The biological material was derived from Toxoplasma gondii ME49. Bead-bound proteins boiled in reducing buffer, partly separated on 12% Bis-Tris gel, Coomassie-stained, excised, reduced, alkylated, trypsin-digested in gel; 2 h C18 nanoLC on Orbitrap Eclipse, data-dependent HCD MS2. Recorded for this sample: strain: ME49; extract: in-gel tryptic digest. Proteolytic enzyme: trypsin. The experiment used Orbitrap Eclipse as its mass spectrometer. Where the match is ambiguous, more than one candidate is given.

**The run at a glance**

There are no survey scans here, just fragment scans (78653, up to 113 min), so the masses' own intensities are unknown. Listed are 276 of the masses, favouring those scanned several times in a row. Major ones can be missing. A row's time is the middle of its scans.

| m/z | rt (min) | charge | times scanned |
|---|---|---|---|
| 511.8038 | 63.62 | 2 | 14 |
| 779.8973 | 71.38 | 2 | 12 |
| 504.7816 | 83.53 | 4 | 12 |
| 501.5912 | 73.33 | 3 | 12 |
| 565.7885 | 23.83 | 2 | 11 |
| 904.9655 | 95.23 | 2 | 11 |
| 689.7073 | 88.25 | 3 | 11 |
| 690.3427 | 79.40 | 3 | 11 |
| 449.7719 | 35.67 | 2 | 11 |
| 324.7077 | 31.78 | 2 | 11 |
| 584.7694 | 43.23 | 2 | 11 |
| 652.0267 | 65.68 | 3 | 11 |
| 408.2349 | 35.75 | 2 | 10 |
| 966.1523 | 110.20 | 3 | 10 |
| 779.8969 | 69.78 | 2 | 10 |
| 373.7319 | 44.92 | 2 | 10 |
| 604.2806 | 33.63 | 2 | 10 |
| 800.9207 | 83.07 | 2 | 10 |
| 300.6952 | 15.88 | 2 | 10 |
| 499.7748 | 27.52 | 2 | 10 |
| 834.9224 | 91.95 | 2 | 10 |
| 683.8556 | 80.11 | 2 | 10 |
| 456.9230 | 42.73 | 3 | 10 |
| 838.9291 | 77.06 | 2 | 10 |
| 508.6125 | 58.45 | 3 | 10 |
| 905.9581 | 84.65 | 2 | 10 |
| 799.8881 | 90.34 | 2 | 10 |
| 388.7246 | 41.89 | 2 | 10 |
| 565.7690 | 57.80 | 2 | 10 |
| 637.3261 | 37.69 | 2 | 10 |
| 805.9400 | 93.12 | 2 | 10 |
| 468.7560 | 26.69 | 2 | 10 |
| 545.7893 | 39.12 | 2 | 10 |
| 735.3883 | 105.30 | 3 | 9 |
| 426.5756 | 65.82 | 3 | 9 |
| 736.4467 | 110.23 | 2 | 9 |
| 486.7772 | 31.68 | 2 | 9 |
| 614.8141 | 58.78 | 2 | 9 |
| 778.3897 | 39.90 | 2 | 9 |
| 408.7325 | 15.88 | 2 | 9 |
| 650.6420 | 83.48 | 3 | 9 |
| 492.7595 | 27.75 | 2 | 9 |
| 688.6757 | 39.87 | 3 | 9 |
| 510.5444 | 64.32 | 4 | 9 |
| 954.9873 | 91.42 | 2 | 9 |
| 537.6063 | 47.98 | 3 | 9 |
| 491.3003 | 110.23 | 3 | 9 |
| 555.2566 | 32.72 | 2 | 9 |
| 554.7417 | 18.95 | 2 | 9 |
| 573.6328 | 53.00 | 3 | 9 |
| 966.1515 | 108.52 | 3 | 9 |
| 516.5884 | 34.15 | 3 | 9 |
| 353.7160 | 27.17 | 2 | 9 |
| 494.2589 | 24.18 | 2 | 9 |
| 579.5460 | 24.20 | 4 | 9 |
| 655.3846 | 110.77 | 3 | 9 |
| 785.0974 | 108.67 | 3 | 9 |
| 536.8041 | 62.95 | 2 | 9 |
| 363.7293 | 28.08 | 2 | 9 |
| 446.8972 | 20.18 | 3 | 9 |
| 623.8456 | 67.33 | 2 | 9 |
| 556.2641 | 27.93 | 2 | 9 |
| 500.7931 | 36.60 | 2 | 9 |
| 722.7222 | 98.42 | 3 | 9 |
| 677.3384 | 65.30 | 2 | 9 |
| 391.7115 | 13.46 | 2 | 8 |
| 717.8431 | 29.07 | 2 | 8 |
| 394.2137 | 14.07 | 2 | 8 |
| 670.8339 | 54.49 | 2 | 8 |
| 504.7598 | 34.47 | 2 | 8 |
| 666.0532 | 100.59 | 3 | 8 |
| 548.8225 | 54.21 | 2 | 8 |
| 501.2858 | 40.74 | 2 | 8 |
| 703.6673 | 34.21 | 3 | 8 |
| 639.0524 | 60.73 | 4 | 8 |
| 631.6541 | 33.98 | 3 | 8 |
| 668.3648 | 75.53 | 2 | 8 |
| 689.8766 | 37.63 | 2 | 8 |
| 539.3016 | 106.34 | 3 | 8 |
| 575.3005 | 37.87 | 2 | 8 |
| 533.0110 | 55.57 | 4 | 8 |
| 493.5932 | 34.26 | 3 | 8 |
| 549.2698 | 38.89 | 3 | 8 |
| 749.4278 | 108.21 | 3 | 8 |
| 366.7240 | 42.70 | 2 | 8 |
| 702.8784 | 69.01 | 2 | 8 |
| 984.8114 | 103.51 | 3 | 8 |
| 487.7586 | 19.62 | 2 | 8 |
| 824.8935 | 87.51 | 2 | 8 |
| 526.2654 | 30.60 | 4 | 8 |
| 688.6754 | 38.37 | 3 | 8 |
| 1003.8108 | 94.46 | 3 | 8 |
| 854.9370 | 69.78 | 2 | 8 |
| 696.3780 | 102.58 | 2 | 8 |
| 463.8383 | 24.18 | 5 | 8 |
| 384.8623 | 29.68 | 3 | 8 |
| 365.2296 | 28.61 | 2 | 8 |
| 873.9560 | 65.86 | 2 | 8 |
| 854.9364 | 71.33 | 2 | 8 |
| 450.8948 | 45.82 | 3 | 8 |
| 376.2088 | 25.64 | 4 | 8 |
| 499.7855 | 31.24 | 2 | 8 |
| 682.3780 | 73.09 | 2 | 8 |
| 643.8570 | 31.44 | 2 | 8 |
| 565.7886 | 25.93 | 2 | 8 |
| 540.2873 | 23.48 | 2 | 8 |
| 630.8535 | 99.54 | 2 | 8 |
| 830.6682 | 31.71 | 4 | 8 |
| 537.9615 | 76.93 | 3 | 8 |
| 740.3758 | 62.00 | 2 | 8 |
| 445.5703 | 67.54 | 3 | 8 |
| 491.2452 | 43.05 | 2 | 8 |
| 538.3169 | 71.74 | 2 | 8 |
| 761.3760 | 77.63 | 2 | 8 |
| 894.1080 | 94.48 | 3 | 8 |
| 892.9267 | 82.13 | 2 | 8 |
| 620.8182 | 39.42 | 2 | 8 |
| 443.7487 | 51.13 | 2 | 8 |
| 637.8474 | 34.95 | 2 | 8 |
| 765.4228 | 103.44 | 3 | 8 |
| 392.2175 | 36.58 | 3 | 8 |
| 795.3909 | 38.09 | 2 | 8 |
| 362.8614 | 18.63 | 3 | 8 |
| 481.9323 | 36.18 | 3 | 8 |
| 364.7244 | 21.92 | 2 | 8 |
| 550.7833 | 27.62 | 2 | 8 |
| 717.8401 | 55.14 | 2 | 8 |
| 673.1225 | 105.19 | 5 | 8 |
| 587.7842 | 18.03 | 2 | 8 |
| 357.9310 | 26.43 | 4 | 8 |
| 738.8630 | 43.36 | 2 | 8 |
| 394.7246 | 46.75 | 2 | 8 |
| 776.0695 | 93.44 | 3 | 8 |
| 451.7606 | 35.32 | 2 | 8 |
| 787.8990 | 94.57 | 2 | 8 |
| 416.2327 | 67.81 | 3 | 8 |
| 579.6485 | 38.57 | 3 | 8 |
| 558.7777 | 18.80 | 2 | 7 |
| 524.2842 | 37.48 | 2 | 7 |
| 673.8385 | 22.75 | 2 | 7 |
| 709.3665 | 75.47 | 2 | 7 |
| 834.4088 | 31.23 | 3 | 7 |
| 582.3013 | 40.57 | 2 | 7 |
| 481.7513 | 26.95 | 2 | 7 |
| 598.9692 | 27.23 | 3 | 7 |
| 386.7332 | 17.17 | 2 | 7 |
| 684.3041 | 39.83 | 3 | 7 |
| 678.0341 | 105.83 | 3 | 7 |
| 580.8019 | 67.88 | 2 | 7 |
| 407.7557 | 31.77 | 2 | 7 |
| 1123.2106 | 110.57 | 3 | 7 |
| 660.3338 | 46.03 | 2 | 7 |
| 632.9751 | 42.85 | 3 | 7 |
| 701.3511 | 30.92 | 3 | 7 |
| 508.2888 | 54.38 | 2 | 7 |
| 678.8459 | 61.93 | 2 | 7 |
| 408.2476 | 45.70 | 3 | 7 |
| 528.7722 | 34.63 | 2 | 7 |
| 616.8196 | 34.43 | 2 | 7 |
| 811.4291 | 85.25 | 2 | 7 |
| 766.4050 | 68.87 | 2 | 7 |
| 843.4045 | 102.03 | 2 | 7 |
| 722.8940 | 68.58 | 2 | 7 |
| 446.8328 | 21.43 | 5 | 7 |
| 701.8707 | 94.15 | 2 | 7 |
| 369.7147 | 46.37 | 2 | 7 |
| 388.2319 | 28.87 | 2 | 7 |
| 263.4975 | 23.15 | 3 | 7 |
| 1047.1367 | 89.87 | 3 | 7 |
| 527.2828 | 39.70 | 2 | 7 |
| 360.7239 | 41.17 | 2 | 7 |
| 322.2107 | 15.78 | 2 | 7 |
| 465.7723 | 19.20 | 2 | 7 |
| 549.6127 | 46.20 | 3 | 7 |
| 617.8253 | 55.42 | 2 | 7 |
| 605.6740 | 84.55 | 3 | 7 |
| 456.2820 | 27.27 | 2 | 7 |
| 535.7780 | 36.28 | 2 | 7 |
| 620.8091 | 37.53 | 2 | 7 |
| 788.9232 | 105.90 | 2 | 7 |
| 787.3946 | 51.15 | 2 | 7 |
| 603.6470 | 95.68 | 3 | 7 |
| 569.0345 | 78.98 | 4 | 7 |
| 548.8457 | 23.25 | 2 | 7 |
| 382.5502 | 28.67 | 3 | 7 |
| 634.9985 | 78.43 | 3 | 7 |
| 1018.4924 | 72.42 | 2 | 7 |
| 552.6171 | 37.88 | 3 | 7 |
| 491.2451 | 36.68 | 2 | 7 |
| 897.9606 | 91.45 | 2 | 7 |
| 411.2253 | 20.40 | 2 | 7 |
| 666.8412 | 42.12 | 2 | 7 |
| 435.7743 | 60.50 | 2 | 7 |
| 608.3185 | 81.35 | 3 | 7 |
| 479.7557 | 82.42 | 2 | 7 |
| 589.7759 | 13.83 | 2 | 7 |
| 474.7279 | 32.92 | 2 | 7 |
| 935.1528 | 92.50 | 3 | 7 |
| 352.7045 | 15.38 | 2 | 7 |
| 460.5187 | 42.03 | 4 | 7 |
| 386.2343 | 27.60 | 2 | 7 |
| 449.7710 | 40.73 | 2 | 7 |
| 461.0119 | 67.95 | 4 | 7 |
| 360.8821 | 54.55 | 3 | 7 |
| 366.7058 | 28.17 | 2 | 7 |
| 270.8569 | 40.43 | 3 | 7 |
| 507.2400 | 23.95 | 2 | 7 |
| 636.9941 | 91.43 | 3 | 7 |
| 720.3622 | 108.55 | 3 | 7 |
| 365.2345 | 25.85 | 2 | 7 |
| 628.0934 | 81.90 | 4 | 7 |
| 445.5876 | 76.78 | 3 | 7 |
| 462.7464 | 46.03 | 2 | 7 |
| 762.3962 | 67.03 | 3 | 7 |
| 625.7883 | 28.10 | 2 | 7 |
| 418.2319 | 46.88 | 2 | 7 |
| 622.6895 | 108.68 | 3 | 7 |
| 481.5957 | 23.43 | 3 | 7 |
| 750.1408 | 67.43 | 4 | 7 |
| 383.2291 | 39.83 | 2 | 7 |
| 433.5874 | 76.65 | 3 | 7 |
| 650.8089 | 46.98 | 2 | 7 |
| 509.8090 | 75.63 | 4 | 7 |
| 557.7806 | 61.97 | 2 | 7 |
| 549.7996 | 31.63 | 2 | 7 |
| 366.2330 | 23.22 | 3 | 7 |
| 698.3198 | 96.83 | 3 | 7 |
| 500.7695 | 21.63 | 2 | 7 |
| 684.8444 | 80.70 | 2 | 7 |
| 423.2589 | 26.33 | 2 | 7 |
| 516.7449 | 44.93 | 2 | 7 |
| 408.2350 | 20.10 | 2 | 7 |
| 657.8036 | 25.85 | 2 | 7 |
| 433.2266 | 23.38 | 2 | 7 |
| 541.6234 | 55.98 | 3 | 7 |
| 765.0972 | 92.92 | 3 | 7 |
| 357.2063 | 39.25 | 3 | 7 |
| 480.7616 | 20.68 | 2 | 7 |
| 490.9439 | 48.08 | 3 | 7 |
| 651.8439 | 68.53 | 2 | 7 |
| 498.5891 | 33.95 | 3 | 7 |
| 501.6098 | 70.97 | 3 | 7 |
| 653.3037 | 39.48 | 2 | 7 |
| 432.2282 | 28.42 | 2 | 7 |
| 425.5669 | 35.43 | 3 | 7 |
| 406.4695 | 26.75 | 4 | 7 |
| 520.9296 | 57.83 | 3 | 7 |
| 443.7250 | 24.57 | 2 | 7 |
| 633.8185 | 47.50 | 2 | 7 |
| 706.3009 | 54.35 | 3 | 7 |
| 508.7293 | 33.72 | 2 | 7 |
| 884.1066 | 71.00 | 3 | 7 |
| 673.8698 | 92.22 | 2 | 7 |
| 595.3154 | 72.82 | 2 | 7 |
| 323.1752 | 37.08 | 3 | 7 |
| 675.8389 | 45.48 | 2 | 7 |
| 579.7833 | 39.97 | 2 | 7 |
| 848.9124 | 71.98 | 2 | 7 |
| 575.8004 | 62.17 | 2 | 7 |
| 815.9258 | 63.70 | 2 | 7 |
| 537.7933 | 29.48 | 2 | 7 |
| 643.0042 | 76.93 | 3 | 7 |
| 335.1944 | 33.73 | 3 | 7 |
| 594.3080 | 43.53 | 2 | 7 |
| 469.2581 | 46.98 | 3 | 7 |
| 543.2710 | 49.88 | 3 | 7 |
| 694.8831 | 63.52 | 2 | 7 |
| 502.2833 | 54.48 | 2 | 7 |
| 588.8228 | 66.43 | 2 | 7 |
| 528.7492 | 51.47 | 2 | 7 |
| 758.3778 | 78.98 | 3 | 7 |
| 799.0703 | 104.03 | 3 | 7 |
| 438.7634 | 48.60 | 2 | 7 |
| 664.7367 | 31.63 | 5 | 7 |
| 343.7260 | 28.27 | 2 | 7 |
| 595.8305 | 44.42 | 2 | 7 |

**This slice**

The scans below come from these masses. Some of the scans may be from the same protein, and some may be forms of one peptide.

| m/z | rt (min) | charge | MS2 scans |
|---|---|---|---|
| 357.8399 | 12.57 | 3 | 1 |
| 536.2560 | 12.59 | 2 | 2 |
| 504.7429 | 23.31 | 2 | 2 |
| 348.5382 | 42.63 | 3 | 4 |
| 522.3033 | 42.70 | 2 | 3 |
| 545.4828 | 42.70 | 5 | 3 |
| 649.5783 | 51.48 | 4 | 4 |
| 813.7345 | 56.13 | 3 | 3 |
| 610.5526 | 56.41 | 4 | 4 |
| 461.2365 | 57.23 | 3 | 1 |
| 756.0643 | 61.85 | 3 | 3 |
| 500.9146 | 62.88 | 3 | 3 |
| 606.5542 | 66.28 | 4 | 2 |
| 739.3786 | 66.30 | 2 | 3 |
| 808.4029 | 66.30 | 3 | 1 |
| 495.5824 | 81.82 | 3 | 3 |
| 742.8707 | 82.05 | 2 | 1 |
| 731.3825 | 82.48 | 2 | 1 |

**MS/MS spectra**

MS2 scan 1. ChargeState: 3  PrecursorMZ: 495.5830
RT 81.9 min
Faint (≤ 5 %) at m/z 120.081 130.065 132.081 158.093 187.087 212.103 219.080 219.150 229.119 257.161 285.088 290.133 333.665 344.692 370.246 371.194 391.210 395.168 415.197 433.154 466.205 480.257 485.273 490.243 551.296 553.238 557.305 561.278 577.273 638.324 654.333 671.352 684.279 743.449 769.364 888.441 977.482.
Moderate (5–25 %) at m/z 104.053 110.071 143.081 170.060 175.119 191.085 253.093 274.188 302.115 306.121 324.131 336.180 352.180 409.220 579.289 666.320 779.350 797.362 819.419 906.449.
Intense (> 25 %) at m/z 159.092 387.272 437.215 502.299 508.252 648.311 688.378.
Likeliest peptide: HDAIAASMWDLVR
Match confidence: 0.99
Protein: Eukaryotic translation initiation factor 3 subunit C (TGME49_294620, S8GL66)
Peak labels: [(104.053, "M immonium"), (110.071, "H immonium"), (143.081, "int AA"), (158.093, "y1-NH3"), (159.092, "W immonium"), (175.119, "y1"), (191.085, "int SM-CO"), (219.080, "int SM"), (229.119, "int DL"), (253.093, "b2"), (257.161, "y2-NH3"), (274.188, "y2"), (302.115, "int WD"), (306.121, "b3-H2O"), (324.131, "b3"), (333.665, "b7^2+"), (336.180, "y5-NH3^2+"), (344.692, "y5^2+"), (370.246, "y3-NH3"), (371.194, "int DAIA"), (387.272, "y3"), (409.220, "a4"), (415.197, "int WDL"), (433.154, "int MWD"), (437.215, "b4"), (480.257, "a5"), (485.273, "y4-NH3"), (490.243, "b5-H2O"), (502.299, "y4"), (508.252, "b5"), (551.296, "a6"), (561.278, "b6-H2O"), (579.289, "b6"), (638.324, "a7"), (648.311, "b7-H2O"), (666.320, "b7"), (671.352, "y5-NH3"), (688.378, "y5"), (769.364, "a8"), (779.350, "b8-H2O"), (797.362, "b8"), (819.419, "y6"), (888.441, "y7-H2O"), (906.449, "y7"), (977.482, "y8")]

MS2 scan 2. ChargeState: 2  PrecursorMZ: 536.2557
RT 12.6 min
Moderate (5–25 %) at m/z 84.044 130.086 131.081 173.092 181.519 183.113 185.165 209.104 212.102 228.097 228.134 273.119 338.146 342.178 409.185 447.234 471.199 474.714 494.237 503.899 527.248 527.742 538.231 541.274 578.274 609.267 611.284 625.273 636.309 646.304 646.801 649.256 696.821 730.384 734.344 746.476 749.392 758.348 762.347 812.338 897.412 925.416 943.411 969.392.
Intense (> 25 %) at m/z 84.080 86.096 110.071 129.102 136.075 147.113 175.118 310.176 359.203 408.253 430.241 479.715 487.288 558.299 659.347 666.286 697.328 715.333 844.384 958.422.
Likeliest peptide: INEHMHYK
Match confidence: 0.99
Protein: Eukaryotic translation initiation factor 3 subunit C (TGME49_294620, S8GL66)
Peak labels: [(84.044, "E-H2O immonium"), (84.080, "K-NH3 immonium"), (86.096, "L/I immonium"), (110.071, "H immonium"), (129.102, "y1-H2O"), (130.086, "y1-NH3"), (136.075, "Y immonium"), (147.113, "y1"), (228.134, "b2"), (310.176, "y2"), (447.234, "y3"), (471.199, "y7-NH3^2+"), (479.715, "y7^2+"), (494.237, "b4"), (527.248, "parent-H2O^2+"), (527.742, "parent-NH3^2+"), (578.274, "y4"), (625.273, "b5"), (715.333, "y5"), (734.344, "a6"), (762.347, "b6"), (844.384, "y6"), (925.416, "b7"), (958.422, "y7")]
Apparently also in the isolation window: AEHAEAGPNATQAPSR (3+, m/z 536.26): y1 175.118, b3 338.146, y3 359.203, b4 409.185, y4 430.241, y5 558.299, b6 609.267, y6 659.347, b7 666.286, y7 730.384

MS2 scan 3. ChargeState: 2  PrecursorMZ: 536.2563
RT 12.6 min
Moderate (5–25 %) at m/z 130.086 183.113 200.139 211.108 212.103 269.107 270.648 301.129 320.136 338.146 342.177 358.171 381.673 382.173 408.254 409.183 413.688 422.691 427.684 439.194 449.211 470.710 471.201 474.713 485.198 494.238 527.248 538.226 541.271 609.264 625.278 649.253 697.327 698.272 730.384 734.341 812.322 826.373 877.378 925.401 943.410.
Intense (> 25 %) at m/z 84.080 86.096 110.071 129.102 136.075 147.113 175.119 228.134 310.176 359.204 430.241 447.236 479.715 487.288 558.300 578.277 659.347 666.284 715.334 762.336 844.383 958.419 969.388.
Same precursor as scan 2 and at about the same time. Recurring here: scan 2's y1, y2, y3, y4, y5, y6, y7 and y7^2+.
Likeliest peptide: INEHMHYK
Match confidence: 0.99
Protein: Eukaryotic translation initiation factor 3 subunit C (TGME49_294620, S8GL66)
Peak labels: [(84.080, "K-NH3 immonium"), (86.096, "L/I immonium"), (110.071, "H immonium"), (129.102, "y1-H2O"), (130.086, "y1-NH3"), (136.075, "Y immonium"), (147.113, "y1"), (200.139, "a2"), (211.108, "b2-NH3"), (228.134, "b2"), (269.107, "int HM"), (301.129, "int HY"), (310.176, "y2"), (358.171, "y5^2+"), (381.673, "b6^2+"), (413.688, "y6-H2O^2+"), (422.691, "y6^2+"), (447.236, "y3"), (470.710, "y7-H2O^2+"), (471.201, "y7-NH3^2+"), (479.715, "y7^2+"), (494.238, "b4"), (527.248, "parent-H2O^2+"), (578.277, "y4"), (625.278, "b5"), (715.334, "y5"), (734.341, "a6"), (762.336, "b6"), (826.373, "y6-H2O"), (844.383, "y6"), (925.401, "b7"), (958.419, "y7")]
Apparently also in the isolation window: AEHAEAGPNATQAPSR (3+, m/z 536.26): y1 175.119, b3 338.146, y3 359.204, b4 409.183, y4 430.241, b5 538.226, y5 558.300, b6 609.264, y6 659.347, b7 666.284, y7 730.384, b9 877.378

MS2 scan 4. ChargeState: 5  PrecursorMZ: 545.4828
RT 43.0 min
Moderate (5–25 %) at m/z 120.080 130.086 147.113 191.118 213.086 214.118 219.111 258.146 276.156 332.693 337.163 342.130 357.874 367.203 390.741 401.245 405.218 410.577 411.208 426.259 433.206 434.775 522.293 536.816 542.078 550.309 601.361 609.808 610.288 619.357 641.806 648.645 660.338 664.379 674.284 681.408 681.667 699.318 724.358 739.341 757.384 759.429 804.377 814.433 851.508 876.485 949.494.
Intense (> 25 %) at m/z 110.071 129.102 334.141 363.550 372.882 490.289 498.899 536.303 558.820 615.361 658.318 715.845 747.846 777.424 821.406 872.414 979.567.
Likeliest peptide: KRVPAEVAQHLPDEGM[+15.9949]KPSDFVEK
Match confidence: 0.99
Protein: Eukaryotic translation initiation factor 3 subunit C (TGME49_294620, S8GL66)
Peak labels: [(110.071, "H immonium"), (120.080, "F immonium"), (129.102, "y1-H2O"), (130.086, "y1-NH3"), (147.113, "y1"), (213.086, "int PD"), (258.146, "y2-H2O"), (276.156, "y2"), (332.693, "b6-NH3^2+"), (337.163, "int AQH"), (342.130, "int PDE"), (372.882, "b10^3+"), (390.741, "b7^2+"), (410.577, "b11^3+"), (411.208, "y7^2+"), (426.259, "b8^2+"), (490.289, "b9^2+"), (498.899, "y13^3+"), (522.293, "y4"), (542.078, "parent-NH3^5+"), (550.309, "b10-NH3^2+"), (558.820, "b10^2+"), (609.808, "y11-CH4SO^2+"), (615.361, "b11^2+"), (641.806, "y11^2+"), (648.645, "y17^3+"), (664.379, "b6-NH3"), (674.284, "int PDEGM[+15.9949]K"), (681.408, "b6"), (681.667, "y18^3+"), (699.318, "y12^2+"), (715.845, "y13-CH4SO^2+"), (724.358, "y6"), (739.341, "y13-NH3^2+"), (747.846, "y13^2+"), (804.377, "y14^2+"), (814.433, "b15^2+"), (821.406, "y7"), (851.508, "b8"), (949.494, "y8"), (979.567, "b9")]

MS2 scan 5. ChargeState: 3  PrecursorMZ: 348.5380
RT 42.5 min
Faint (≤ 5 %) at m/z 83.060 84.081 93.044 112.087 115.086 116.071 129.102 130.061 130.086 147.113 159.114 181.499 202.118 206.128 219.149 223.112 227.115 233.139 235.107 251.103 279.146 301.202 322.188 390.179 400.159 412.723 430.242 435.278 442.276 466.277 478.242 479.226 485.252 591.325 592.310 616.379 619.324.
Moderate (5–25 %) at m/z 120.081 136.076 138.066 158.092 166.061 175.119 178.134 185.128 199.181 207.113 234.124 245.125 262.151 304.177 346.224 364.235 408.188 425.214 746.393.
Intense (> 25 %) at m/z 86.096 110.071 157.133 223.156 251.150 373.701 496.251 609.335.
Likeliest peptide: ALLHLAYSR
Match confidence: 0.99
Protein: Eukaryotic translation initiation factor 3 subunit C (TGME49_294620, S8GL66)
Peak labels: [(86.096, "L/I immonium"), (110.071, "H immonium"), (112.087, "R-NH3 immonium"), (136.076, "Y immonium"), (157.133, "a2"), (158.092, "y1-NH3"), (175.119, "y1"), (185.128, "b2"), (207.113, "int AY-CO"), (223.156, "int LH-CO"), (235.107, "int AY"), (245.125, "y2-NH3"), (251.103, "int YS"), (251.150, "int LH"), (262.151, "y2"), (322.188, "int HLA"), (364.235, "int LLH"), (373.701, "y6^2+"), (408.188, "y3-NH3"), (425.214, "y3"), (430.242, "y7^2+"), (478.242, "y4-H2O"), (479.226, "y4-NH3"), (485.252, "int HLAY"), (496.251, "y4"), (591.325, "y5-H2O"), (592.310, "y5-NH3"), (609.335, "y5"), (746.393, "y6")]

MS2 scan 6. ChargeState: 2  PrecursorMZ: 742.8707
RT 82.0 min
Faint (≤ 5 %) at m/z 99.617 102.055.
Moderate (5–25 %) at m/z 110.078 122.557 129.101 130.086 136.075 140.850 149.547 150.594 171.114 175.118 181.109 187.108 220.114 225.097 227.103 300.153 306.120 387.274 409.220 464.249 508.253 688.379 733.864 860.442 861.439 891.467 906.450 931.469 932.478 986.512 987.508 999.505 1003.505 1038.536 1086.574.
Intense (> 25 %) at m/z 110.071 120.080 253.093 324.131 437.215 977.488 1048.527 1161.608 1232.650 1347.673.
Same neutral mass as scan 1, in a different charge state and at about the same time. Shared peaks include scan 1's b3, b4, b5, y1, y3, y5, y7 and y8.
Likeliest peptide: HDAIAASMWDLVR
Match confidence: 0.99
Protein: Eukaryotic translation initiation factor 3 subunit C (TGME49_294620, S8GL66)
Peak labels: [(110.071, "H immonium"), (175.118, "y1"), (225.097, "a2"), (253.093, "b2"), (306.120, "b3-H2O"), (324.131, "b3"), (387.274, "y3"), (409.220, "a4"), (437.215, "b4"), (508.253, "b5"), (688.379, "y5"), (733.864, "parent-H2O^2+"), (906.450, "y7"), (977.488, "y8"), (1048.527, "y9"), (1161.608, "y10"), (1232.650, "y11"), (1347.673, "y12")]

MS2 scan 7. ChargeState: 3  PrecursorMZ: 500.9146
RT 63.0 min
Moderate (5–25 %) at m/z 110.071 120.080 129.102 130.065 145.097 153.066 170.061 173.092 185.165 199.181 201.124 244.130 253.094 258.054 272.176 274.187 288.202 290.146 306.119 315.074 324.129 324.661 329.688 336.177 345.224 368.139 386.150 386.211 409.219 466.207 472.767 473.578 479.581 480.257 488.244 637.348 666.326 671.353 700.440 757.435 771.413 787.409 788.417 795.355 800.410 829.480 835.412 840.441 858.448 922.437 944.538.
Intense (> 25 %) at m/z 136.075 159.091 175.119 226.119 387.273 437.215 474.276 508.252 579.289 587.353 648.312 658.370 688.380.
Compared with scan 1, this peptide measures about 15.99 Da heavier. Recurring here: that scan's b4, b5, b6, b7, y1, y2, y3 and y5. Shifted by that mass: that scan's y6 to 835.412, y7 to 922.437.
Likeliest peptide: HDAIAASM[+15.9949]WDLVR
Match confidence: 0.99
Protein: Eukaryotic translation initiation factor 3 subunit C (TGME49_294620, S8GL66)
Peak labels: [(110.071, "H immonium"), (159.091, "W immonium"), (175.119, "y1"), (253.094, "b2"), (274.187, "y2"), (290.146, "b6^2+"), (306.119, "b3-H2O"), (324.129, "b3"), (324.661, "b7-H2O^2+"), (336.177, "y5-NH3^2+"), (387.273, "y3"), (409.219, "a4"), (437.215, "b4"), (479.581, "parent-CH4SO^3+"), (480.257, "a5"), (488.244, "y8-H2O^2+"), (508.252, "b5"), (579.289, "b6"), (648.312, "b7-H2O"), (666.326, "b7"), (671.353, "y5-NH3"), (688.380, "y5"), (771.413, "y6-CH4SO"), (795.355, "b8-H2O"), (835.412, "y6"), (858.448, "y7-CH4SO"), (922.437, "y7")]

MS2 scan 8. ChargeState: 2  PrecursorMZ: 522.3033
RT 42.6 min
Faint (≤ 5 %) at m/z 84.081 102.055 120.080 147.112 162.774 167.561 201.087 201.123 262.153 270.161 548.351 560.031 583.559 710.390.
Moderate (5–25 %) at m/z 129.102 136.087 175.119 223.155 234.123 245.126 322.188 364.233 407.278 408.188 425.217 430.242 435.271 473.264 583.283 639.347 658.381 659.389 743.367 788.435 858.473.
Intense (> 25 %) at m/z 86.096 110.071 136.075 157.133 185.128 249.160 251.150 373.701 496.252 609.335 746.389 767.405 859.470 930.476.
The same neutral mass as scan 5, at another charge and at about the same time. Shared peaks include that scan's y1, y2, y3, y4, y5, y6, y6^2+ and y7^2+.
Likeliest peptide: ALLHLAYSR
Match confidence: 0.99
Protein: Eukaryotic translation initiation factor 3 subunit C (TGME49_294620, S8GL66)
Peak labels: [(86.096, "L/I immonium"), (110.071, "H immonium"), (136.075, "Y immonium"), (157.133, "a2"), (175.119, "y1"), (185.128, "b2"), (223.155, "int LH-CO"), (245.126, "y2-NH3"), (251.150, "int LH"), (262.153, "y2"), (322.188, "int HLA"), (364.233, "int LLH"), (373.701, "y6^2+"), (407.278, "a4"), (408.188, "y3-NH3"), (425.217, "y3"), (430.242, "y7^2+"), (435.271, "b4"), (496.252, "y4"), (548.351, "b5"), (609.335, "y5"), (746.389, "y6"), (859.470, "y7")]

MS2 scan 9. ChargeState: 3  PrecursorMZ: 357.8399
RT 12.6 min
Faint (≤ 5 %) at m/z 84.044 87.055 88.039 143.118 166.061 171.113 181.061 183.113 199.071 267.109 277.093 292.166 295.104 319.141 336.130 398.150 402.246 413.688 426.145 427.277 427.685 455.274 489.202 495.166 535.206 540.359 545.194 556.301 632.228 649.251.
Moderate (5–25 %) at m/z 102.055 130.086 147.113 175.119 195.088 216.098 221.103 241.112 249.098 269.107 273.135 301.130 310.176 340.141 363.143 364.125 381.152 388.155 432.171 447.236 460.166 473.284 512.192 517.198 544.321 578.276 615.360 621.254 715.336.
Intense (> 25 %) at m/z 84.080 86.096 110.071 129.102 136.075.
Same neutral mass as scan 3, in a different charge state and at about the same time. Shared peaks include scan 3's y1, y2, y3, y4 and y5.
Likeliest peptide: INEHMHYK
Match confidence: 0.99
Protein: Eukaryotic translation initiation factor 3 subunit C (TGME49_294620, S8GL66)
Peak labels: [(84.044, "E-H2O immonium"), (84.080, "K-NH3 immonium"), (86.096, "L/I immonium"), (87.055, "N immonium"), (102.055, "E immonium"), (110.071, "H immonium"), (129.102, "y1-H2O"), (130.086, "y1-NH3"), (136.075, "Y immonium"), (147.113, "y1"), (241.112, "int HM-CO"), (249.098, "int EH-H2O"), (267.109, "int EH"), (269.107, "int HM"), (273.135, "int HY-CO"), (292.166, "y2-H2O"), (301.130, "int HY"), (310.176, "y2"), (363.143, "int NEH-H2O"), (381.152, "int NEH"), (398.150, "int EHM"), (413.688, "y6-H2O^2+"), (432.171, "int MHY"), (447.236, "y3"), (512.192, "int NEHM"), (535.206, "int EHMH"), (578.276, "y4"), (715.336, "y5")]

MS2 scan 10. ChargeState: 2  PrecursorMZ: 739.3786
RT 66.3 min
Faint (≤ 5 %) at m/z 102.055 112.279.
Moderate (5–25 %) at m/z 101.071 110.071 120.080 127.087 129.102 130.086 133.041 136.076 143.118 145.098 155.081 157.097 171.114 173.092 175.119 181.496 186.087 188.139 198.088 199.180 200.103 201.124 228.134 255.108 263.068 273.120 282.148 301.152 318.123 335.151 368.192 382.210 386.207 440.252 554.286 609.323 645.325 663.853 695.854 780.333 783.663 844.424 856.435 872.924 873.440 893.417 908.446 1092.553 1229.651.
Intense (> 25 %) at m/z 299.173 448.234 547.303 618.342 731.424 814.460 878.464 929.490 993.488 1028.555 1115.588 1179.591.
Likeliest peptide: LGQSVDM[+15.9949]IAVLC[+57.0215]R
Match confidence: 0.99
Protein: Eukaryotic translation initiation factor 3 subunit C (TGME49_294620, S8GL66)
Peak labels: [(101.071, "Q immonium"), (143.118, "a2"), (171.114, "b2"), (175.119, "y1"), (186.087, "int GQ"), (255.108, "int GQS-H2O"), (273.120, "int GQS"), (282.148, "b3-NH3"), (299.173, "b3"), (318.123, "y2-NH3"), (335.151, "y2"), (368.192, "b4-H2O"), (386.207, "b4"), (448.234, "y3"), (547.303, "y4"), (618.342, "y5"), (645.325, "y11-H2O^2+"), (731.424, "y6"), (814.460, "y7-CH4SO"), (878.464, "y7"), (929.490, "y8-CH4SO"), (993.488, "y8"), (1028.555, "y9-CH4SO"), (1092.553, "y9"), (1115.588, "y10-CH4SO"), (1179.591, "y10")]

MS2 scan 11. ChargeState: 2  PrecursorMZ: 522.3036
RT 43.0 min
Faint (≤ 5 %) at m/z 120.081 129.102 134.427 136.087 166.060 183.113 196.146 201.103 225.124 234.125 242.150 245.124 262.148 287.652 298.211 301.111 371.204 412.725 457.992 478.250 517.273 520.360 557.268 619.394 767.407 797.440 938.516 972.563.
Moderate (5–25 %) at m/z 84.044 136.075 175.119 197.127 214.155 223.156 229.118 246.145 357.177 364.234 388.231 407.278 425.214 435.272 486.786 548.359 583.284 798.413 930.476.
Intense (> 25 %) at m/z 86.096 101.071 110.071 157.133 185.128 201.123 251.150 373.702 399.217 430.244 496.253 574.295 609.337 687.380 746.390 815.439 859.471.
The same neutral mass as scan 5, at another charge. Shared peaks include that scan's y1, y2, y3, y4, y5, y6, y6^2+ and y7^2+.
Likeliest peptide: ALLHLAYSR
Match confidence: 0.99
Protein: Eukaryotic translation initiation factor 3 subunit C (TGME49_294620, S8GL66)
Peak labels: [(86.096, "L/I immonium"), (110.071, "H immonium"), (136.075, "Y immonium"), (157.133, "a2"), (175.119, "y1"), (185.128, "b2"), (223.156, "int LH-CO"), (245.124, "y2-NH3"), (251.150, "int LH"), (262.148, "y2"), (298.211, "b3"), (364.234, "int LLH"), (373.702, "y6^2+"), (407.278, "a4"), (425.214, "y3"), (430.244, "y7^2+"), (435.272, "b4"), (486.786, "y8^2+"), (496.253, "y4"), (520.360, "a5"), (548.359, "b5"), (609.337, "y5"), (619.394, "b6"), (746.390, "y6"), (859.471, "y7"), (972.563, "y8")]
Apparently also in the isolation window: DLQLGENVR (2+, m/z 522.28): b2 229.118, b3 357.177, y3 388.231, y4 517.273, y5 574.295, y6 687.380, y7 815.439

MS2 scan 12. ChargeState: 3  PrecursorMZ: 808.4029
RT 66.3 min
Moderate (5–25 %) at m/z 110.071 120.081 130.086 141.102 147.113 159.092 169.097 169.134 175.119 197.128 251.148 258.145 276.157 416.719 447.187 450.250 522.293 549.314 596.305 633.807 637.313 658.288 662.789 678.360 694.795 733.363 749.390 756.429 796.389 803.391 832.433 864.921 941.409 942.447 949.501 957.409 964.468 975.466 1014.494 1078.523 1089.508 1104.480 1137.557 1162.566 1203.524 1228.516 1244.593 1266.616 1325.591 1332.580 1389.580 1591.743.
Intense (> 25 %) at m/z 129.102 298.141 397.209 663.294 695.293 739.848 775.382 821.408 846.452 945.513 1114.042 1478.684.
Compared with scan 4, this peptide measures about 300.19 Da lighter. The peaks in common include scan 4's y1, y2, y4, y7 and y8.
Likeliest peptide: VPAEVAQHLPDEGMKPSDFVEK
Match confidence: 0.99
Protein: Eukaryotic translation initiation factor 3 subunit C (TGME49_294620, S8GL66)
Peak labels: [(110.071, "H immonium"), (120.081, "F immonium"), (129.102, "y1-H2O"), (130.086, "y1-NH3"), (141.102, "int PA-CO"), (147.113, "y1"), (169.097, "int PA"), (169.134, "a2"), (197.128, "b2"), (251.148, "int HL"), (258.145, "y2-H2O"), (276.157, "y2"), (298.141, "int PAE"), (397.209, "b4"), (416.719, "b8^2+"), (447.187, "int PSDF"), (450.250, "int AQHL"), (522.293, "y4"), (596.305, "int PAEVAQ"), (633.807, "y11^2+"), (637.313, "y5"), (658.288, "int PDEGMK"), (739.848, "y13^2+"), (775.382, "y21^3+"), (796.389, "y14^2+"), (803.391, "y7-H2O"), (821.408, "y7"), (832.433, "b8"), (864.921, "y15^2+"), (942.447, "b18-H2O^2+"), (945.513, "b9"), (949.501, "y8"), (964.468, "y17^2+"), (1078.523, "y19^2+"), (1114.042, "y20^2+"), (1137.557, "y10"), (1162.566, "y21^2+"), (1266.616, "y11"), (1478.684, "y13")]

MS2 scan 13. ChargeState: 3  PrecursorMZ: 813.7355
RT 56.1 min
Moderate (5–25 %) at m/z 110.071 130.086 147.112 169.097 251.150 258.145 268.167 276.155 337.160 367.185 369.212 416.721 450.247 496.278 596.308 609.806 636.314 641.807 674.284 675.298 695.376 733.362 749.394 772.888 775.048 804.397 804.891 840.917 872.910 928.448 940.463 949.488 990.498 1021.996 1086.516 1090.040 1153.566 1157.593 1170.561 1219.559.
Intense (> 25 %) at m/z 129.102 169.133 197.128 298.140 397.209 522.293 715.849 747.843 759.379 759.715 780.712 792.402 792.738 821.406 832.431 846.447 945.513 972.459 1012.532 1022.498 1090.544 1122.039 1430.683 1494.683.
Against scan 12, this peptide measures about 16.00 Da heavier. The peaks in common include that scan's b8, b8^2+, b9, y1, y2, y4, y7 and y8. Shifted by that mass, divided by the ion's charge: scan 12's y10 to 1153.566, y11^2+ to 641.807, y13 to 1494.683, y13^2+ to 747.843, y14^2+ to 804.397.
Likeliest peptide: VPAEVAQHLPDEGM[+15.9949]KPSDFVEK
Match confidence: 0.99
Protein: Eukaryotic translation initiation factor 3 subunit C (TGME49_294620, S8GL66)
Peak labels: [(110.071, "H immonium"), (129.102, "y1-H2O"), (130.086, "y1-NH3"), (147.112, "y1"), (169.097, "int PA"), (169.133, "a2"), (197.128, "b2"), (251.150, "int HL"), (258.145, "y2-H2O"), (268.167, "b3"), (276.155, "y2"), (298.140, "int PAE"), (337.160, "int AQH"), (369.212, "a4"), (397.209, "b4"), (416.721, "b8^2+"), (450.247, "int AQHL"), (496.278, "b5"), (522.293, "y4"), (596.308, "int PAEVAQ"), (609.806, "y11-CH4SO^2+"), (641.807, "y11^2+"), (674.284, "int PDEGM[+15.9949]K"), (675.298, "int PSDFVE"), (695.376, "b7"), (715.849, "y13-CH4SO^2+"), (747.843, "y13^2+"), (780.712, "y21^3+"), (792.402, "parent-CH4SO^3+"), (792.738, "parent-CH4SO^3+ 13C"), (804.397, "y14^2+"), (804.891, "y14^2+ 13C"), (821.406, "y7"), (832.431, "b8"), (840.917, "y15-CH4SO^2+"), (872.910, "y15^2+"), (940.463, "y17-CH4SO^2+"), (945.513, "b9"), (949.488, "y8"), (972.459, "y17^2+"), (1021.996, "y18^2+"), (1022.498, "y18^2+ 13C"), (1086.516, "y19^2+"), (1090.040, "y20-CH4SO^2+"), (1090.544, "y20-CH4SO^2+ 13C"), (1122.039, "y20^2+"), (1153.566, "y10"), (1157.593, "b11"), (1170.561, "y21^2+"), (1430.683, "y13-CH4SO"), (1494.683, "y13")]

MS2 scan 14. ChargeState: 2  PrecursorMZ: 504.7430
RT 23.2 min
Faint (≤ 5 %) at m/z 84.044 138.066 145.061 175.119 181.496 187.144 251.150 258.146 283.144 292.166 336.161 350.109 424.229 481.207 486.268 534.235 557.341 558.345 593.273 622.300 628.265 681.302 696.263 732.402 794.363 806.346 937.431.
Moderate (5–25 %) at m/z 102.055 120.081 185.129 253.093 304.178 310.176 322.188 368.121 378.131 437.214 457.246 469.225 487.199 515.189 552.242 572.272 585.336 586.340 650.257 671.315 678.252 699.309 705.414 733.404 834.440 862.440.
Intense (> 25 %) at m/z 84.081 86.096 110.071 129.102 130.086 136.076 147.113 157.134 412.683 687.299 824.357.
Likeliest peptide: ALHDDFYK
Match confidence: 0.99
Protein: Eukaryotic translation initiation factor 3 subunit C (TGME49_294620, S8GL66)
Peak labels: [(84.081, "K-NH3 immonium"), (86.096, "L/I immonium"), (110.071, "H immonium"), (120.081, "F immonium"), (129.102, "y1-H2O"), (130.086, "y1-NH3"), (136.076, "Y immonium"), (147.113, "y1"), (157.134, "a2"), (185.129, "b2"), (251.150, "int LH"), (253.093, "int HD"), (292.166, "y2-H2O"), (304.178, "b3-H2O"), (310.176, "y2"), (322.188, "b3"), (368.121, "int HDD"), (378.131, "int DDF"), (412.683, "y6^2+"), (437.214, "b4"), (457.246, "y3"), (469.225, "y7^2+"), (481.207, "int LHDD"), (515.189, "int HDDF"), (534.235, "b5-H2O"), (552.242, "b5"), (572.272, "y4"), (671.315, "a6"), (681.302, "b6-H2O"), (687.299, "y5"), (699.309, "b6"), (806.346, "y6-H2O"), (824.357, "y6")]

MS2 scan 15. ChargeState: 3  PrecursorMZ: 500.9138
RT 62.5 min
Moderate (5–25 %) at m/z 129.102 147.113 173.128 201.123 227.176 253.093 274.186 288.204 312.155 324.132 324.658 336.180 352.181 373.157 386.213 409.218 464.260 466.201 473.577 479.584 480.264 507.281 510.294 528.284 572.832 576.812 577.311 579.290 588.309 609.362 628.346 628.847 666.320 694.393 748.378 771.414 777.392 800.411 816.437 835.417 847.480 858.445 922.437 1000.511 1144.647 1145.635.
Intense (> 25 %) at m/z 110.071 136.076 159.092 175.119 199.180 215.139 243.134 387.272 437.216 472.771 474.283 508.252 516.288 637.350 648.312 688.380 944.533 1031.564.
Same precursor as scan 7. Recurring here: that scan's b6, b7, y1, y2, y3, y5, y6 and y7.
Likeliest peptide: HDAIAASM[+15.9949]WDLVR
Match confidence: 0.99
Protein: Eukaryotic translation initiation factor 3 subunit C (TGME49_294620, S8GL66)
Peak labels: [(110.071, "H immonium"), (159.092, "W immonium"), (175.119, "y1"), (253.093, "b2"), (274.186, "y2"), (324.132, "b3"), (324.658, "b7-H2O^2+"), (336.180, "y5-NH3^2+"), (387.272, "y3"), (409.218, "a4"), (437.216, "b4"), (479.584, "parent-CH4SO^3+"), (508.252, "b5"), (579.290, "b6"), (648.312, "b7-H2O"), (666.320, "b7"), (688.380, "y5"), (771.414, "y6-CH4SO"), (835.417, "y6"), (858.445, "y7-CH4SO"), (922.437, "y7")]
Apparently also in the isolation window: ILELSPGLRPYGGK (3+, m/z 500.62): y1 147.113, b2 227.176, y8 847.480, y9 944.533, y10 1031.564, y11 1144.647

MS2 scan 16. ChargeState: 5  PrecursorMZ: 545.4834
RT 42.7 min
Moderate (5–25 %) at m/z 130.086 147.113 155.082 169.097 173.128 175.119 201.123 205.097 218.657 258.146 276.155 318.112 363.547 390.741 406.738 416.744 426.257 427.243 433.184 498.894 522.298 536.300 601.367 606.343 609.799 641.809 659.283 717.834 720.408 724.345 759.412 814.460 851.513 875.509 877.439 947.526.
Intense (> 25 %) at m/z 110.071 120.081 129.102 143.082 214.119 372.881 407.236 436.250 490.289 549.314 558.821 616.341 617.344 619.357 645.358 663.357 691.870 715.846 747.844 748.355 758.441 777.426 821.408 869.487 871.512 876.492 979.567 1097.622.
Same precursor as scan 4 and at about the same time. Shared peaks include scan 4's y1, y2, y4, y6, y7, y11^2+, y13^2+ and y13^3+.
Likeliest peptide: KRVPAEVAQHLPDEGM[+15.9949]KPSDFVEK
Match confidence: 0.99
Protein: Eukaryotic translation initiation factor 3 subunit C (TGME49_294620, S8GL66)
Peak labels: [(110.071, "H immonium"), (120.081, "F immonium"), (129.102, "y1-H2O"), (130.086, "y1-NH3"), (147.113, "y1"), (258.146, "y2-H2O"), (276.155, "y2"), (372.881, "b10^3+"), (390.741, "b7^2+"), (426.257, "b8^2+"), (490.289, "b9^2+"), (498.894, "y13^3+"), (522.298, "y4"), (558.821, "b10^2+"), (606.343, "b11-H2O^2+"), (641.809, "y11^2+"), (715.846, "y13-CH4SO^2+"), (724.345, "y6"), (747.844, "y13^2+"), (748.355, "y20^3+"), (821.408, "y7"), (851.513, "b8"), (979.567, "b9")]
Apparently also in the isolation window: AAAVGTPVFTR (2+, m/z 545.31): b2 143.082, y1 175.119, b3 214.119, y5 619.357, y6 720.408, y7 777.426, y8 876.492, y9 947.526

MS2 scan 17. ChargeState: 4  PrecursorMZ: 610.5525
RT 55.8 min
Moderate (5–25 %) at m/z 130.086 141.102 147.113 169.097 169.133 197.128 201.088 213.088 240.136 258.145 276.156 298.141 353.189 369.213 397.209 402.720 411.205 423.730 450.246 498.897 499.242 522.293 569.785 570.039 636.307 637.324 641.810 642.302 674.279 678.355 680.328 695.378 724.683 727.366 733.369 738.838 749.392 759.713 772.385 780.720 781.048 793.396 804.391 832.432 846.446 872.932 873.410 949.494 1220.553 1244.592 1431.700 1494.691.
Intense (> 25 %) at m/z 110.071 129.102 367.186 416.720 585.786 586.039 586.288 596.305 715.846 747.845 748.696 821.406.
The same neutral mass as scan 13, in a different charge state and at about the same time. The peaks in common include scan 13's y4, y7, y8, y11^2+, y13, y13^2+, y14^2+ and y21^3+.
Likeliest peptide: VPAEVAQHLPDEGM[+15.9949]KPSDFVEK
Match confidence: 0.99
Protein: Eukaryotic translation initiation factor 3 subunit C (TGME49_294620, S8GL66)
Peak labels: [(110.071, "H immonium"), (129.102, "y1-H2O"), (130.086, "y1-NH3"), (141.102, "int PA-CO"), (147.113, "y1"), (169.097, "int PA"), (169.133, "a2"), (197.128, "b2"), (201.088, "int AE"), (213.088, "int PD"), (258.145, "y2-H2O"), (276.156, "y2"), (298.141, "int PAE"), (369.213, "a4"), (397.209, "b4"), (411.205, "y7^2+"), (416.720, "b8^2+"), (450.246, "int AQHL"), (498.897, "y13^3+"), (522.293, "y4"), (585.786, "y21^4+"), (586.039, "y21^4+ 13C"), (586.288, "y21^4+ 13C2"), (596.305, "int PAEVAQ"), (637.324, "y5"), (641.810, "y11^2+"), (674.279, "int PDEGM[+15.9949]K"), (678.355, "b7-NH3"), (695.378, "b7"), (715.846, "y13-CH4SO^2+"), (724.683, "y19^3+"), (738.838, "y13-H2O^2+"), (747.845, "y13^2+"), (772.385, "y14-CH4SO^2+"), (780.720, "y21^3+"), (781.048, "y21^3+ 13C"), (804.391, "y14^2+"), (821.406, "y7"), (832.432, "b8"), (949.494, "y8"), (1494.691, "y13")]

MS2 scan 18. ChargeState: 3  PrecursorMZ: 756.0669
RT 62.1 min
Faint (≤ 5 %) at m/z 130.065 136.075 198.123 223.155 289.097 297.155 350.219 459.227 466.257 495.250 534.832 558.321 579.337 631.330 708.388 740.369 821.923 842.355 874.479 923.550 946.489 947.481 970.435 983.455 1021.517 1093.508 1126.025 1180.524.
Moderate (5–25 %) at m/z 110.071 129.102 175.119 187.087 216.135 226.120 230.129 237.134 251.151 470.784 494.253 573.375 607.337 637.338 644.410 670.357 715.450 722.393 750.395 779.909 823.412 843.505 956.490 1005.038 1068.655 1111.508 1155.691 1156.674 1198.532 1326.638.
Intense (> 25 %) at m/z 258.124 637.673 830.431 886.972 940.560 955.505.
Likeliest peptide: AWVHLTDC[+57.0215]QSKPQAATLALR
Match confidence: 0.99
Protein: Eukaryotic translation initiation factor 3 subunit C (TGME49_294620, S8GL66)
Peak labels: [(110.071, "H immonium"), (175.119, "y1"), (198.123, "int PQ-CO"), (216.135, "int SK"), (223.155, "int HL-CO"), (226.120, "int PQ"), (230.129, "a2"), (237.134, "int VH"), (251.151, "int HL"), (258.124, "b2"), (289.097, "int C[+57.0215]Q"), (297.155, "int PQA"), (350.219, "int VHL"), (466.257, "a4"), (470.784, "y9^2+"), (494.253, "b4"), (534.832, "y10^2+"), (573.375, "y5"), (607.337, "b5"), (637.338, "y17^3+"), (637.673, "y17^3+ 13C"), (644.410, "y6"), (670.357, "y18^3+"), (708.388, "b6"), (715.450, "y7"), (722.393, "y13^2+"), (750.395, "parent-NH3^3+"), (779.909, "y14^2+"), (821.923, "y15-NH3^2+"), (823.412, "b7"), (830.431, "y15^2+"), (843.505, "y8"), (886.972, "y16^2+"), (940.560, "y9"), (946.489, "y17-H2O^2+"), (955.505, "y17^2+"), (983.455, "b8"), (1005.038, "y18^2+"), (1068.655, "y10"), (1111.508, "b9"), (1155.691, "y11"), (1180.524, "b10-H2O"), (1198.532, "b10"), (1326.638, "b11")]

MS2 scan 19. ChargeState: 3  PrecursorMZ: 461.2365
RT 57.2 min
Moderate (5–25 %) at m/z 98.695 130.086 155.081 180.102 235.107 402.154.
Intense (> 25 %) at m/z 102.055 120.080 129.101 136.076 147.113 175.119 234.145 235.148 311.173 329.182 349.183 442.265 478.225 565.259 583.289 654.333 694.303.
Likeliest peptide: LTNLVFESESSR
Match confidence: 0.99
Protein: Eukaryotic translation initiation factor 3 subunit C (TGME49_294620, S8GL66)
Peak labels: [(102.055, "E immonium"), (120.080, "F immonium"), (175.119, "y1"), (311.173, "b3-H2O"), (329.182, "b3"), (349.183, "y3"), (442.265, "b4"), (478.225, "y4"), (565.259, "y5"), (694.303, "y6")]

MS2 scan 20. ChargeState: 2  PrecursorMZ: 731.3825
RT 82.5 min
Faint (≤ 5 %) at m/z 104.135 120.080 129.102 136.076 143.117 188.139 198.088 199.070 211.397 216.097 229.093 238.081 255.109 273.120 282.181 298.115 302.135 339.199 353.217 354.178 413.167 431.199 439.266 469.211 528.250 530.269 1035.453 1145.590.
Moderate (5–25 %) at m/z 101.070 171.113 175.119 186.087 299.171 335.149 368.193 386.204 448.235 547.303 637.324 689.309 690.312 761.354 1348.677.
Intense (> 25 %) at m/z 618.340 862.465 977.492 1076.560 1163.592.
Against scan 10, this peptide measures about 15.99 Da lighter. Recurring here: that scan's b2, b3, b4, y1, y2, y3, y4 and y5. Shifted by that mass: that scan's y7 to 862.465, y8 to 977.492, y9 to 1076.560, y10 to 1163.592.
Likeliest peptide: LGQSVDMIAVLC[+57.0215]R
Match confidence: 0.99
Protein: Eukaryotic translation initiation factor 3 subunit C (TGME49_294620, S8GL66)
Peak labels: [(101.070, "Q immonium"), (143.117, "a2"), (171.113, "b2"), (175.119, "y1"), (186.087, "int GQ"), (198.088, "int QS-H2O"), (216.097, "int QS"), (255.109, "int GQS-H2O"), (273.120, "int GQS"), (299.171, "b3"), (302.135, "int SVD"), (335.149, "y2"), (368.193, "b4-H2O"), (386.204, "b4"), (431.199, "int DMIA"), (448.235, "y3"), (547.303, "y4"), (618.340, "y5"), (637.324, "y11-H2O^2+"), (862.465, "y7"), (977.492, "y8"), (1076.560, "y9"), (1145.590, "y10-H2O"), (1163.592, "y10"), (1348.677, "y12")]

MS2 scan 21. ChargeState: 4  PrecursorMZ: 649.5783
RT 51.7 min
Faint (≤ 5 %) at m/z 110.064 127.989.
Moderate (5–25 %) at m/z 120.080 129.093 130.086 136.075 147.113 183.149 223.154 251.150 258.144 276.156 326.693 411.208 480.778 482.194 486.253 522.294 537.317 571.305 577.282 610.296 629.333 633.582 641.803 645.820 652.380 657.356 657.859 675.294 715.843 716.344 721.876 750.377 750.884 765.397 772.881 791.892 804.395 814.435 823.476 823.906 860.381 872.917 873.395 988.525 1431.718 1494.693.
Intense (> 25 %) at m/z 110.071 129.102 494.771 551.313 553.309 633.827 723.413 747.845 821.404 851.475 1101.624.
Relative to scan 4, the neutral mass is about 128.09 Da lighter. The peaks in common include scan 4's y1, y2, y4, y7, y7^2+, y11^2+, y13^2+ and y14^2+. Moved by the same mass, divided by the ion's charge: that scan's b6 to 553.309 (b5 here), b7^2+ to 326.693 (b6^2+ here), b8 to 723.413 (b7 here), b9 to 851.475 (b8 here), b10^2+ to 494.771 (b9^2+ here).
Likeliest peptide: RVPAEVAQHLPDEGM[+15.9949]KPSDFVEK
Match confidence: 0.99
Protein: Eukaryotic translation initiation factor 3 subunit C (TGME49_294620, S8GL66)
Peak labels: [(110.071, "H immonium"), (120.080, "b2-NH3^2+"), (129.102, "y1-H2O"), (130.086, "y1-NH3"), (147.113, "y1"), (223.154, "int HL-CO"), (251.150, "int HL"), (258.144, "y2-H2O"), (276.156, "y2"), (326.693, "b6^2+"), (411.208, "y7^2+"), (486.253, "b9-NH3^2+"), (494.771, "b9^2+"), (522.294, "y4"), (551.313, "b10^2+"), (553.309, "b5"), (577.282, "y10^2+"), (633.582, "parent-CH4SO^4+"), (633.827, "parent-CH4SO^4+ 13C"), (641.803, "y11^2+"), (652.380, "b6"), (657.356, "b12^2+"), (657.859, "b12^2+ 13C"), (715.843, "y13-CH4SO^2+"), (716.344, "y13-CH4SO^2+ 13C"), (721.876, "b13^2+"), (723.413, "b7"), (747.845, "y13^2+"), (750.377, "b14^2+"), (750.884, "b14^2+ 13C"), (804.395, "y14^2+"), (821.404, "y7"), (823.476, "a8"), (823.906, "b15^2+"), (851.475, "b8"), (872.917, "y15^2+"), (988.525, "b9"), (1101.624, "b10"), (1494.693, "y13")]

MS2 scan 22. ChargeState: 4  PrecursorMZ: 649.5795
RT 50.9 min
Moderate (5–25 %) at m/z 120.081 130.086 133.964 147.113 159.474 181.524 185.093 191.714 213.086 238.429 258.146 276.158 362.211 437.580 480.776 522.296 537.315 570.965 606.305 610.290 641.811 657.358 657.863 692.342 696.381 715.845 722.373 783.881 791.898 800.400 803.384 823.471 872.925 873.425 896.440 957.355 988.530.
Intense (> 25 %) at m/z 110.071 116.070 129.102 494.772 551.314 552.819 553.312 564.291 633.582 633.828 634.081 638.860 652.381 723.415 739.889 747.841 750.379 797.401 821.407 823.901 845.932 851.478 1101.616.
The same precursor as scan 21. The peaks in common include that scan's b15^2+, y1, y2, y4, y7, y11^2+, y13^2+ and y15^2+.
Likeliest peptide: RVPAEVAQHLPDEGM[+15.9949]KPSDFVEK
Match confidence: 0.99
Protein: Eukaryotic translation initiation factor 3 subunit C (TGME49_294620, S8GL66)
Peak labels: [(110.071, "H immonium"), (120.081, "b2-NH3^2+"), (129.102, "y1-H2O"), (130.086, "y1-NH3"), (147.113, "y1"), (185.093, "int PS"), (213.086, "int PD"), (258.146, "y2-H2O"), (276.158, "y2"), (362.211, "b7^2+"), (494.772, "b9^2+"), (522.296, "y4"), (551.314, "b10^2+"), (553.312, "b5"), (633.582, "parent-CH4SO^4+"), (633.828, "parent-CH4SO^4+ 13C"), (634.081, "parent-CH4SO^4+ 13C2"), (641.811, "y11^2+"), (652.381, "b6"), (657.358, "b12^2+"), (657.863, "b12^2+ 13C"), (715.845, "y13-CH4SO^2+"), (723.415, "b7"), (747.841, "y13^2+"), (750.379, "b14^2+"), (803.384, "y7-H2O"), (821.407, "y7"), (823.901, "b15^2+"), (851.478, "b8"), (872.925, "y15^2+"), (873.425, "y15^2+ 13C"), (988.530, "b9"), (1101.616, "b10")]

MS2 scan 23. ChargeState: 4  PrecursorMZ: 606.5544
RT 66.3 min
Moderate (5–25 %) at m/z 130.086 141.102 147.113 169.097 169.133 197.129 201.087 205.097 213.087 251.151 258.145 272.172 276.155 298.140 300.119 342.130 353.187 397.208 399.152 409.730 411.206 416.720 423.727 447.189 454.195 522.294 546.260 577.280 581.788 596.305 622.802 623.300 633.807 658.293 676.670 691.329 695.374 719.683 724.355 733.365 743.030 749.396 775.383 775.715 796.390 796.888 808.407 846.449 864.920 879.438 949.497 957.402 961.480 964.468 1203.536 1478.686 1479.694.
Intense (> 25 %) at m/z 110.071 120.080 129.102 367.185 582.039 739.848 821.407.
The same neutral mass as scan 12, at another charge and at about the same time. The peaks in common include that scan's y8, y11^2+, y13, y13^2+, y14^2+, y15^2+, y17^2+ and y21^3+.
Likeliest peptide: VPAEVAQHLPDEGMKPSDFVEK
Match confidence: 0.99
Protein: Eukaryotic translation initiation factor 3 subunit C (TGME49_294620, S8GL66)
Peak labels: [(110.071, "H immonium"), (120.080, "F immonium"), (129.102, "y1-H2O"), (130.086, "y1-NH3"), (141.102, "int PA-CO"), (147.113, "y1"), (169.097, "int PA"), (169.133, "a2"), (197.129, "b2"), (201.087, "int AE"), (213.087, "int PD"), (251.151, "int HL"), (258.145, "y2-H2O"), (276.155, "y2"), (298.140, "int PAE"), (300.119, "int PSD"), (342.130, "int PDE"), (397.208, "b4"), (399.152, "int PDEG"), (411.206, "y7^2+"), (416.720, "b8^2+"), (447.189, "int PSDF"), (522.294, "y4"), (546.260, "int PSDFV"), (581.788, "y21^4+"), (582.039, "y21^4+ 13C"), (596.305, "b17^3+"), (633.807, "y11^2+"), (658.293, "int PDEGMK"), (695.374, "b7"), (724.355, "y6"), (739.848, "y13^2+"), (743.030, "y20^3+"), (775.383, "y21^3+"), (775.715, "y21^3+ 13C"), (796.390, "y14^2+"), (796.888, "y14^2+ 13C"), (808.407, "parent^3+"), (821.407, "y7"), (864.920, "y15^2+"), (949.497, "y8"), (964.468, "y17^2+"), (1478.686, "y13"), (1479.694, "y13 13C")]

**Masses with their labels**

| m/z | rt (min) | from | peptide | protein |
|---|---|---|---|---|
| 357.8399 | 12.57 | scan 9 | INEHMHYK | Eukaryotic translation initiation factor 3 subunit C (S8GL66) |
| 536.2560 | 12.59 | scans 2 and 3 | INEHMHYK | Eukaryotic translation initiation factor 3 subunit C (S8GL66) |
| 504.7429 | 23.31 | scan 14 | ALHDDFYK | Eukaryotic translation initiation factor 3 subunit C (S8GL66) |
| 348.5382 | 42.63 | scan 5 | ALLHLAYSR | Eukaryotic translation initiation factor 3 subunit C (S8GL66) |
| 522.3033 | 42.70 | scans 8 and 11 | ALLHLAYSR | Eukaryotic translation initiation factor 3 subunit C (S8GL66) |
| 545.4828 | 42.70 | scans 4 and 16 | KRVPAEVAQHLPDEGM[+15.9949]KPSDFVEK | Eukaryotic translation initiation factor 3 subunit C (S8GL66) |
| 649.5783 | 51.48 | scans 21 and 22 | RVPAEVAQHLPDEGM[+15.9949]KPSDFVEK | Eukaryotic translation initiation factor 3 subunit C (S8GL66) |
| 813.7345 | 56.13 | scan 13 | VPAEVAQHLPDEGM[+15.9949]KPSDFVEK | Eukaryotic translation initiation factor 3 subunit C (S8GL66) |
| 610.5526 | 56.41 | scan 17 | VPAEVAQHLPDEGM[+15.9949]KPSDFVEK | Eukaryotic translation initiation factor 3 subunit C (S8GL66) |
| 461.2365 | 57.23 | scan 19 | LTNLVFESESSR | Eukaryotic translation initiation factor 3 subunit C (S8GL66) |
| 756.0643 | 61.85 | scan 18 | AWVHLTDC[+57.0215]QSKPQAATLALR | Eukaryotic translation initiation factor 3 subunit C (S8GL66) |
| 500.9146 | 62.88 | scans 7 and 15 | HDAIAASM[+15.9949]WDLVR | Eukaryotic translation initiation factor 3 subunit C (S8GL66) |
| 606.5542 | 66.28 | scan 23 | VPAEVAQHLPDEGMKPSDFVEK | Eukaryotic translation initiation factor 3 subunit C (S8GL66) |
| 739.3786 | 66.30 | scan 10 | LGQSVDM[+15.9949]IAVLC[+57.0215]R | Eukaryotic translation initiation factor 3 subunit C (S8GL66) |
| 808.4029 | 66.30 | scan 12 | VPAEVAQHLPDEGMKPSDFVEK | Eukaryotic translation initiation factor 3 subunit C (S8GL66) |
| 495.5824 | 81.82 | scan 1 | HDAIAASMWDLVR | Eukaryotic translation initiation factor 3 subunit C (S8GL66) |
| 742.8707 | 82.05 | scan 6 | HDAIAASMWDLVR | Eukaryotic translation initiation factor 3 subunit C (S8GL66) |
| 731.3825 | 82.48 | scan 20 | LGQSVDMIAVLC[+57.0215]R | Eukaryotic translation initiation factor 3 subunit C (S8GL66) |

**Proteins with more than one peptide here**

- Scans 1, 2, 3, 4, 5, 6, 7, 8, 9, 10, 11, 12, 13, 14, 15, 16, 17, 18, 19, 20, 21, 22 and 23: 10 peptides of Eukaryotic translation initiation factor 3 subunit C (TGME49_294620, S8GL66). These scans cover residues 474-563 and 568-584 of its 971 residues.